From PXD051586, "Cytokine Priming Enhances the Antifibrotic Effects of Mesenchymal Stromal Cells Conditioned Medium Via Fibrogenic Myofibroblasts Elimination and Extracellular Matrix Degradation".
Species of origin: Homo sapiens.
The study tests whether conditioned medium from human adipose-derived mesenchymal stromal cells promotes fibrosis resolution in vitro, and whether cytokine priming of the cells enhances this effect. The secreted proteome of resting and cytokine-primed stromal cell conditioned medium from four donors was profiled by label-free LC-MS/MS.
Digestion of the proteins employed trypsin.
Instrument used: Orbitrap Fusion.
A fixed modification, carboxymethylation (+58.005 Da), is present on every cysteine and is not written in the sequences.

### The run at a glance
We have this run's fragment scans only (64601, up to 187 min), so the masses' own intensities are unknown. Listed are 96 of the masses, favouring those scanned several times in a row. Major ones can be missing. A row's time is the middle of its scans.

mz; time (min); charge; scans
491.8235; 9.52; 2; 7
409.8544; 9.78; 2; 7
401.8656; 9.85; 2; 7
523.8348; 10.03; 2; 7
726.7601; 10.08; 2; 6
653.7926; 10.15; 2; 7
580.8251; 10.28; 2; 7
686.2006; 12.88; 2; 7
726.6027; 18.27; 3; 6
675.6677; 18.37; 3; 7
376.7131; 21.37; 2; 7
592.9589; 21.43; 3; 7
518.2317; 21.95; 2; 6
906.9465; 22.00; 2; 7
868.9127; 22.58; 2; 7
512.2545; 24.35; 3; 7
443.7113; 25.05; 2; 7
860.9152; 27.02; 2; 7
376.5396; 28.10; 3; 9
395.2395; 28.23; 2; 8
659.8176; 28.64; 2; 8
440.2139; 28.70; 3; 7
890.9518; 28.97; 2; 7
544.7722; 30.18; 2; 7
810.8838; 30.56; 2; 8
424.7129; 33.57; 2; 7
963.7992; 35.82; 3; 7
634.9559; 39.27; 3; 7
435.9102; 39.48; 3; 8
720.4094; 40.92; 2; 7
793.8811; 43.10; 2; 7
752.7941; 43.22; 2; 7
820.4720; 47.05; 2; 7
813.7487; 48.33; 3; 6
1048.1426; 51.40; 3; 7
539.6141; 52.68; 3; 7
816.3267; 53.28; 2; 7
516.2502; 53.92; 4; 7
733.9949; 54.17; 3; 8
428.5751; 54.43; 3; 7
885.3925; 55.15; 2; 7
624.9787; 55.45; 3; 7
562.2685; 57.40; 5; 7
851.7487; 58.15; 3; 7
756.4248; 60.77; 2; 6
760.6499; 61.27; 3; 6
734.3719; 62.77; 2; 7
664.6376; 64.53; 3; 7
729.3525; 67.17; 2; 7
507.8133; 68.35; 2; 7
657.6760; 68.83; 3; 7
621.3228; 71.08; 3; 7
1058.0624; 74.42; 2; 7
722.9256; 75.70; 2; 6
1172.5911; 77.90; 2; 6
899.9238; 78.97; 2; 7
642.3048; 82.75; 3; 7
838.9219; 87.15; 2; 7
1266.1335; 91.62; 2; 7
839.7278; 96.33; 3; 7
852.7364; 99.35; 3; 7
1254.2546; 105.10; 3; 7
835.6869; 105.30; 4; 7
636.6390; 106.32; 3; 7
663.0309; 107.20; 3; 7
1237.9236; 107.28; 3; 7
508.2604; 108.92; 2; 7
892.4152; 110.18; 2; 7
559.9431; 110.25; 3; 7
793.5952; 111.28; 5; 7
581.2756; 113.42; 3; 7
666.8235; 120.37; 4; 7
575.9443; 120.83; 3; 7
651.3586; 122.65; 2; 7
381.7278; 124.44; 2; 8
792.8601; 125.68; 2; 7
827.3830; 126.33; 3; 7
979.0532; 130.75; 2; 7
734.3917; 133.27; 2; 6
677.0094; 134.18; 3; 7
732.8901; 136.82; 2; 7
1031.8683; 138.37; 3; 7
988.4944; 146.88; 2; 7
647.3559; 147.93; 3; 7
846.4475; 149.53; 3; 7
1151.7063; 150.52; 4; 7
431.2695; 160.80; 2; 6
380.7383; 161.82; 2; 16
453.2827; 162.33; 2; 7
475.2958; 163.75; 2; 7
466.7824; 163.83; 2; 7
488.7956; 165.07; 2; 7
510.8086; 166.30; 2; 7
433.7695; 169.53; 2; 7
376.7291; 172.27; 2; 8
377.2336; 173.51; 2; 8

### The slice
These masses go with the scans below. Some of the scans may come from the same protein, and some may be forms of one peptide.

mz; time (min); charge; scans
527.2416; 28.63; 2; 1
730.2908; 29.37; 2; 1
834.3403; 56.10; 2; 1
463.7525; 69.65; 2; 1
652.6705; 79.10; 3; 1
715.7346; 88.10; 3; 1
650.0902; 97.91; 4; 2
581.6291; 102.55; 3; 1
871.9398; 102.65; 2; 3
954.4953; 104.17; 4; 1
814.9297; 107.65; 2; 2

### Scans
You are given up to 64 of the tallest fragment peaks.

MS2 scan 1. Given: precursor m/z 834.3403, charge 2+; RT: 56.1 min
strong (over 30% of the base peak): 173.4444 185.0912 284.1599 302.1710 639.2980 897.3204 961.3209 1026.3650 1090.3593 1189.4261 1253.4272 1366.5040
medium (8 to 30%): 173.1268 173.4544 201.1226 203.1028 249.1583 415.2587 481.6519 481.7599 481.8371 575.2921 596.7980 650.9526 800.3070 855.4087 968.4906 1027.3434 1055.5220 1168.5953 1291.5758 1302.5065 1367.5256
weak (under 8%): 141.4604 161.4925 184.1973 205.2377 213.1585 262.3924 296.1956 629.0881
Candidate peptides:
#1 TTVLYECCPGYM[Oxidation]R 0.98
From: Periostin (POSTN, Q15063)
Peak labels: 639.2980 (y5+), 800.3070 (y6+ +C), 961.3209 (y7+ +C), 1090.3593 (y8+ +E), 1253.4272 (y9+ +Y), 1366.5040 (y10+ +L), 203.1028 (b2+ +TT), 302.1710 (b3+ +V), 415.2587 (b4+ +L), 575.2921 (y5-CH4SO+), 897.3204 (y7-CH4SO+), 1026.3650 (y8-CH4SO+), 1189.4261 (y9-CH4SO+), 1302.5065 (y10-CH4SO+), 185.0912 (b2-H2O+), 284.1599 (b3-H2O+), 173.1268 (TV-CO internal), 201.1226 (TV internal), 213.1585 (VL internal)

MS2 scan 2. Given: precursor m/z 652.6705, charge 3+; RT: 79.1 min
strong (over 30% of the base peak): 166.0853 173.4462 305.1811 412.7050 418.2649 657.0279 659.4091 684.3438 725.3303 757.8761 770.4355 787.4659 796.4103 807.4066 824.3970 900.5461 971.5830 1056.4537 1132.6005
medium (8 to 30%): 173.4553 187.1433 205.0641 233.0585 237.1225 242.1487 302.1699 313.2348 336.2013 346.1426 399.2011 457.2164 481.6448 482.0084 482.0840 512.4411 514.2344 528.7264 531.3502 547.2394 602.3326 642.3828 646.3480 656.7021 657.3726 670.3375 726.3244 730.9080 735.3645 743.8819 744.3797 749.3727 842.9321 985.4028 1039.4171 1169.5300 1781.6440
Candidate peptides:
#1 GRDQGPNVCALQQILGTK 0.99
From: Periostin (POSTN, Q15063)
Peak labels: 305.1811 (y3+ +GTK), 418.2649 (y4+ +L), 531.3502 (y5+ +I), 659.4091 (y6+ +Q), 787.4659 (y7+ +Q), 900.5461 (y8+ +L), 971.5830 (y9+ +A), 1132.6005 (y10+ +C), 457.2164 (b4+), 514.2344 (b5+ +G), 725.3303 (b7+ +PN), 824.3970 (b8+ +V), 412.7050 (b8++), 985.4028 (b9+ +C), 1056.4537 (b10+ +A), 528.7264 (b10++), 1169.5300 (b11+ +L), 642.3828 (y6-NH3+), 770.4355 (y7-NH3+), 1039.4171 (b10-NH3+), 205.0641 (CA-CO internal), 233.0585 (CA internal), 242.1487 (LQ internal), 346.1426 (CAL internal)

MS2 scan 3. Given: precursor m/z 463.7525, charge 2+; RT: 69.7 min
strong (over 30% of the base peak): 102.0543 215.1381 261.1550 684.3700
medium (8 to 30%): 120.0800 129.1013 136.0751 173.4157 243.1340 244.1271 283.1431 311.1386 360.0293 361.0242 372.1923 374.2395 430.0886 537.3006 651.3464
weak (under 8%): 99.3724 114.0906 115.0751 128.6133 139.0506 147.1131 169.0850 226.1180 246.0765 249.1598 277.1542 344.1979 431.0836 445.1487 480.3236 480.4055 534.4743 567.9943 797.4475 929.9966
Candidate peptides:
#1 LEYFINK 0.40
From: Ryanodine receptor 2 (RYR2, Q92736) (or a close relative), if the peptide is right
Peak labels: 147.1131 (y1+ +K), 261.1550 (y2+ +N), 374.2395 (y3+ +I), 684.3700 (y5+ +YF), 243.1340 (b2+ +LE), 129.1013 (y1-H2O+), 244.1271 (y2-NH3+), 215.1381 (a2+), 283.1431 (YF-CO internal), 311.1386 (YF internal), 102.0543 (immonium E), 120.0800 (immonium F), 136.0751 (immonium Y)

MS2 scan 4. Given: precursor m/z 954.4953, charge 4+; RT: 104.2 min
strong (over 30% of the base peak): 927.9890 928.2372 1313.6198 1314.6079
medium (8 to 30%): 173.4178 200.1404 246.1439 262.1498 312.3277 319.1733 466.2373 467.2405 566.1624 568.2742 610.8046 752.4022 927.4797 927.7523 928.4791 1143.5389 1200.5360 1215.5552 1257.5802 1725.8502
Candidate peptides: none found

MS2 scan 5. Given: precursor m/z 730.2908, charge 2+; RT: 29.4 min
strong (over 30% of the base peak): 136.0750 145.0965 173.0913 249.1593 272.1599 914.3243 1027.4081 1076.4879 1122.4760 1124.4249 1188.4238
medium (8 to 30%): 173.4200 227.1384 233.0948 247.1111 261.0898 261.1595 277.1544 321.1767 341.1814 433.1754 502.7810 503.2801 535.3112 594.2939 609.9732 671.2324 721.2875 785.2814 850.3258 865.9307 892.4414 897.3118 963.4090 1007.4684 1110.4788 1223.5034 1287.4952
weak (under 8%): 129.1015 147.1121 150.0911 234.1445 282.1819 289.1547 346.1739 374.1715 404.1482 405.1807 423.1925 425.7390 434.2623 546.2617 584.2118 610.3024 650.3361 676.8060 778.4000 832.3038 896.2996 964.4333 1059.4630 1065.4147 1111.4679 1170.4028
Candidate peptides:
#1 TAVCIENSCM[Oxidation]EK 0.99
From: Periostin (POSTN, Q15063)
Peak labels: 147.1121 (y1+ +K), 423.1925 (y3+ +M[Oxidation]E), 584.2118 (y4+ +C), 671.2324 (y5+ +S), 785.2814 (y6+ +N), 914.3243 (y7+ +E), 1027.4081 (y8+ +I), 1188.4238 (y9+ +C), 1287.4952 (y10+ +V), 173.0913 (b2+ +TA), 272.1599 (b3+ +V), 433.1754 (b4+ +C), 546.2617 (b5+ +I), 129.1015 (y1-H2O+), 405.1807 (y3-H2O+), 850.3258 (y7-CH4SO+), 896.2996 (y7-H2O+), 897.3118 (y7-NH3+), 963.4090 (y8-CH4SO+), 1124.4249 (y9-CH4SO+), 1170.4028 (y9-H2O+), 145.0965 (a2+), 721.2875 (precursor-H2O++), 404.1482 (CIE internal)

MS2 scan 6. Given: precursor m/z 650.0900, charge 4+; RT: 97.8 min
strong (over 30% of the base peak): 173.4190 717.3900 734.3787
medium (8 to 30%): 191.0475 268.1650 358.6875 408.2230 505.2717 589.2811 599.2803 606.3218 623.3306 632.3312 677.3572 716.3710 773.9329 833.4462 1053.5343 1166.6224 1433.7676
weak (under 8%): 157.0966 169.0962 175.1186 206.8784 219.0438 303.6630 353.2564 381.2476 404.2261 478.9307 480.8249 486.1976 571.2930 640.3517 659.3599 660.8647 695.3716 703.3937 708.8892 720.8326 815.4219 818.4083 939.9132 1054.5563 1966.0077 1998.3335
Candidate peptides:
#1 GCPAVLPIDHVYGTLGIVGATTTQR 0.90
From: Periostin (POSTN, Q15063)
Peak labels: 175.1186 (y1+ +R), 404.2261 (y3+ +TQ), 505.2717 (y4+ +T), 606.3218 (y5+ +T), 303.6630 (y5++), 677.3572 (y6+ +A), 734.3787 (y7+ +G), 833.4462 (y8+ +V), 219.0438 (b2+ +GC), 486.1976 (b5+ +PAV), 599.2803 (b6+ +L), 716.3710 (y7-H2O+), 358.6875 (y7-H2O++), 408.2230 (y8-H2O++), 191.0475 (a2+), 571.2930 (a6+), 157.0966 (VG internal), 169.0962 (PA internal), 268.1650 (PAV internal), 381.2476 (PAVL internal)

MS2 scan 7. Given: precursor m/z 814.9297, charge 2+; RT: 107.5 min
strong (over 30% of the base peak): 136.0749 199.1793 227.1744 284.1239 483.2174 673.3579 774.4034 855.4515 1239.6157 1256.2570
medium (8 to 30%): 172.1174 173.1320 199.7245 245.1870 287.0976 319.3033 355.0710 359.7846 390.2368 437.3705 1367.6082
Candidate peptides:
#1 LLYPADTPVGNDQLL 0.90
From: Periostin (POSTN, Q15063)
Peak labels: 245.1870 (y2+ +LL), 855.4515 (y8+), 1239.6157 (y12+), 227.1744 (b2+ +LL), 390.2368 (b3+ +Y), 673.3579 (b6+ +PAD), 774.4034 (b7+ +T), 199.1793 (a2+), 284.1239 (PAD internal), 287.0976 (GND internal), 483.2174 (PVGND internal), 136.0749 (immonium Y)

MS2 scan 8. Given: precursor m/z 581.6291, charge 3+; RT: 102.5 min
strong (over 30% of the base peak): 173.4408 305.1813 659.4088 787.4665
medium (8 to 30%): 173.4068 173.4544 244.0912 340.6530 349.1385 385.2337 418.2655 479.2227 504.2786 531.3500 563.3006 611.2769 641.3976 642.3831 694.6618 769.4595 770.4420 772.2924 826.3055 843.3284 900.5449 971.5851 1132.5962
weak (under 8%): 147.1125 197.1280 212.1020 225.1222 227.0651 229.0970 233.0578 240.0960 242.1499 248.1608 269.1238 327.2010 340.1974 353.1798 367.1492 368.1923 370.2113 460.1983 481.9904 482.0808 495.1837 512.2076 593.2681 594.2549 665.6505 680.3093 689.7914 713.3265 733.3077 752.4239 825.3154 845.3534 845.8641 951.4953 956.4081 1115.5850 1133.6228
Relative to scan 2, the neutral mass is about 213.12 Da lighter. Shared peaks include scan 2's y3+, y4+, y5+, y6+, y7+, y8+, y9+ and y10+. Moved by the same mass: that scan's b4+ to 244.0912 (b2+ here), b7+ to 512.2076 (b5+ here), b8+ to 611.2769 (b6+ here), b9+ to 772.2924 (b7+ here), b10+ to 843.3284 (b8+ here).
Candidate peptides:
#1 DQGPNVCALQQILGTK 0.99
From: Periostin (POSTN, Q15063)
Peak labels: 147.1125 (y1+ +K), 248.1608 (y2+ +T), 305.1813 (y3+ +G), 418.2655 (y4+ +L), 531.3500 (y5+ +I), 659.4088 (y6+ +Q), 787.4665 (y7+ +Q), 900.5449 (y8+ +L), 971.5851 (y9+ +A), 1132.5962 (y10+ +C), 244.0912 (b2+ +DQ), 512.2076 (b5+ +GPN), 611.2769 (b6+ +V), 772.2924 (b7+ +C), 843.3284 (b8+ +A), 956.4081 (b9+ +L), 641.3976 (y6-H2O+), 642.3831 (y6-NH3+), 769.4595 (y7-H2O+), 770.4420 (y7-NH3+), 385.2337 (y7-H2O++), 1115.5850 (y10-NH3+), 227.0651 (b2-NH3+), 495.1837 (b5-NH3+), 593.2681 (b6-H2O+), 594.2549 (b6-NH3+), 825.3154 (b8-H2O+), 826.3055 (b8-NH3+), 212.1020 (PN internal), 233.0578 (CA internal), 242.1499 (LQ internal), 269.1238 (GPN internal), 368.1923 (GPNV internal)

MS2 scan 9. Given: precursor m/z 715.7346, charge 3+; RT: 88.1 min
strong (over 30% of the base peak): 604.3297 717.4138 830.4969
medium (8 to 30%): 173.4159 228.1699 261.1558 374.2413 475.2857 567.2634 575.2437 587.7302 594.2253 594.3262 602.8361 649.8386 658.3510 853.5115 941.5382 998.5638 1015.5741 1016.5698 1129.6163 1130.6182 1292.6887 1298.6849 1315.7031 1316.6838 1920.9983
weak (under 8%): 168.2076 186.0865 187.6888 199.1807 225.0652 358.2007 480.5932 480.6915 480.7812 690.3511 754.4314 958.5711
Candidate peptides:
#1 VKVGLNELYNGQILETIGGK 0.99
From: Periostin (POSTN, Q15063)
Peak labels: 261.1558 (y3+ +GGK), 374.2413 (y4+ +I), 475.2857 (y5+ +T), 604.3297 (y6+ +E), 717.4138 (y7+ +L), 830.4969 (y8+ +I), 958.5711 (y9+ +Q), 1015.5741 (y10+ +G), 1129.6163 (y11+ +N), 1292.6887 (y12+ +Y), 228.1699 (b2+ +VK), 853.5115 (b8+), 1016.5698 (b9+ +Y), 1130.6182 (b10+ +N), 594.3262 (b11++ +G), 1315.7031 (b12+ +Q), 658.3510 (b12++), 941.5382 (y9-NH3+), 998.5638 (b9-H2O+), 1298.6849 (b12-NH3+), 649.8386 (b12-NH3++), 186.0865 (GQ internal)

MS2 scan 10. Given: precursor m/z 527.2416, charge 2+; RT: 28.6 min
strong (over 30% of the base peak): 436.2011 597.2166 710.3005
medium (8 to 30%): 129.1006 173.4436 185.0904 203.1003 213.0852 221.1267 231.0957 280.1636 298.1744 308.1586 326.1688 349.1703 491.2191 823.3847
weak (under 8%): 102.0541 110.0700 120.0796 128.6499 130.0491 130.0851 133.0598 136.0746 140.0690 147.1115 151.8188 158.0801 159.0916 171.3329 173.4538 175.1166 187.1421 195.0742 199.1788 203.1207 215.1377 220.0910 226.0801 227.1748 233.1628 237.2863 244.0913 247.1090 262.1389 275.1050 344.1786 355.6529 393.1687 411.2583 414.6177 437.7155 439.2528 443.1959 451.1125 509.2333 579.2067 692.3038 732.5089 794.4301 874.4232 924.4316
Candidate peptides:
#1 ETILCSSDK 0.99
From: Calsyntenin-1 (CLSTN1, O94985)
Peak labels: 147.1115 (y1+ +K), 262.1389 (y2+ +D), 349.1703 (y3+ +S), 436.2011 (y4+ +S), 597.2166 (y5+ +C), 710.3005 (y6+ +L), 355.6529 (y6++), 823.3847 (y7+ +I), 924.4316 (y8+ +T), 231.0957 (b2+ +ET), 344.1786 (b3+ +I), 129.1006 (y1-H2O+), 130.0851 (y1-NH3+), 579.2067 (y5-H2O+), 213.0852 (b2-H2O+), 326.1688 (b3-H2O+), 439.2528 (b4-H2O+), 102.0541 (a1+), 203.1003 (a2+), 187.1421 (TI-CO internal), 199.1788 (IL-CO internal), 215.1377 (TI internal), 227.1748 (IL internal), 247.1090 (LC-CO internal), 275.1050 (LC internal), 451.1125 (CSSD internal)

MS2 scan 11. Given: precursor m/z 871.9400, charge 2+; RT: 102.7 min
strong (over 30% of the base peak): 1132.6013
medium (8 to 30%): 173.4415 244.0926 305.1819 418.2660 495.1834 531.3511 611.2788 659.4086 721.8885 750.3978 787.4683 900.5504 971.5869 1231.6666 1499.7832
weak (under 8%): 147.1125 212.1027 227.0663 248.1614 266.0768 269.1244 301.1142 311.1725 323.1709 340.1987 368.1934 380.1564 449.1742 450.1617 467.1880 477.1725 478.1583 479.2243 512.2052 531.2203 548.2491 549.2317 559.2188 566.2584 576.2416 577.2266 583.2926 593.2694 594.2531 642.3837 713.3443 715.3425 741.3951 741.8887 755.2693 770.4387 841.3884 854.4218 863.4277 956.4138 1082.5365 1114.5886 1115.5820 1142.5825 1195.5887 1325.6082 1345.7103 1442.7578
The same neutral mass as scan 8, at another charge and at about the same time. Recurring here: scan 8's y3+, y4+, y5+, y6+, y7+, y8+, y9+ and y10+.
Candidate peptides:
#1 DQGPNVCALQQILGTK 0.99
From: Periostin (POSTN, Q15063)
Peak labels: 147.1125 (y1+ +K), 248.1614 (y2+ +T), 305.1819 (y3+ +G), 418.2660 (y4+ +L), 531.3511 (y5+ +I), 659.4086 (y6+ +Q), 787.4683 (y7+ +Q), 900.5504 (y8+ +L), 971.5869 (y9+ +A), 1132.6013 (y10+ +C), 1231.6666 (y11+ +V), 1345.7103 (y12+ +N), 1442.7578 (y13+ +P), 721.8885 (y13++), 1499.7832 (y14+ +G), 750.3978 (y14++), 244.0926 (b2+ +DQ), 301.1142 (b3+ +G), 512.2052 (b5+ +PN), 611.2788 (b6+ +V), 956.4138 (b9+ +CAL), 1325.6082 (b12+ +QQI), 642.3837 (y6-NH3+), 770.4387 (y7-NH3+), 1114.5886 (y10-H2O+), 1115.5820 (y10-NH3+), 741.3951 (y14-H2O++), 741.8887 (y14-NH3++), 227.0663 (b2-NH3+), 380.1564 (b4-H2O+), 495.1834 (b5-NH3+), 593.2694 (b6-H2O+), 594.2531 (b6-NH3+), 755.2693 (b7-NH3+), 863.4277 (precursor-NH3++), 212.1027 (PN internal), 269.1244 (GPN internal), 311.1725 (PNV internal), 368.1934 (GPNV internal)

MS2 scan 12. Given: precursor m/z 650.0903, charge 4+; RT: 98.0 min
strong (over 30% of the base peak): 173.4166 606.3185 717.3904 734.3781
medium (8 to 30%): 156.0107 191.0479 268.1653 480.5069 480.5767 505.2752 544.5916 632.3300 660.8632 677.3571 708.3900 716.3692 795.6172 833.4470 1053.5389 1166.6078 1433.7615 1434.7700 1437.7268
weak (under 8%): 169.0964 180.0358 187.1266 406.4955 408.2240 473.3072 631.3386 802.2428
The same precursor as scan 6 and at about the same time. Recurring here: scan 6's y4+, y5+, y6+, y7+ and y8+.
Candidate peptides:
#1 GCPAVLPIDHVYGTLGIVGATTTQR 0.60
From: Periostin (POSTN, Q15063), if the peptide is right
Peak labels: 505.2752 (y4+), 606.3185 (y5+ +T), 677.3571 (y6+ +A), 734.3781 (y7+ +G), 833.4470 (y8+ +V), 716.3692 (y7-H2O+), 408.2240 (y8-H2O++), 191.0479 (a2+), 169.0964 (PA internal), 268.1653 (PAV internal)

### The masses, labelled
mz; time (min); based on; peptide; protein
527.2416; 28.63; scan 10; ETILCSSDK; CLSTN1
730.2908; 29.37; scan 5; TAVCIENSCM[Oxidation]EK; POSTN
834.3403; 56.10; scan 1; TTVLYECCPGYM[Oxidation]R; POSTN
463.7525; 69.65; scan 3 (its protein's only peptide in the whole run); LEYFINK (only a guess); RYR2 (or a close relative), if the peptide is right (rests on one peptide)
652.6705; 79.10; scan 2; GRDQGPNVCALQQILGTK; POSTN
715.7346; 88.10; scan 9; VKVGLNELYNGQILETIGGK; POSTN
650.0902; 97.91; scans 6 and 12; GCPAVLPIDHVYGTLGIVGATTTQR; POSTN
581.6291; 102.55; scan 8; DQGPNVCALQQILGTK; POSTN
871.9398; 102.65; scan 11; DQGPNVCALQQILGTK; POSTN
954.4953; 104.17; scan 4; unassigned; -
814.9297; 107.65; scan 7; LLYPADTPVGNDQLL; POSTN

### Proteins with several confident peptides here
- Scans 1, 2, 5, 6, 7, 8, 9 and 11: 7 peptides of Periostin (POSTN, Q15063). These scans cover residues 36-53, 73-85, 91-115, 436-455, 464-475 and 627-641 of its 836 residues. Scan 12 may belong here too.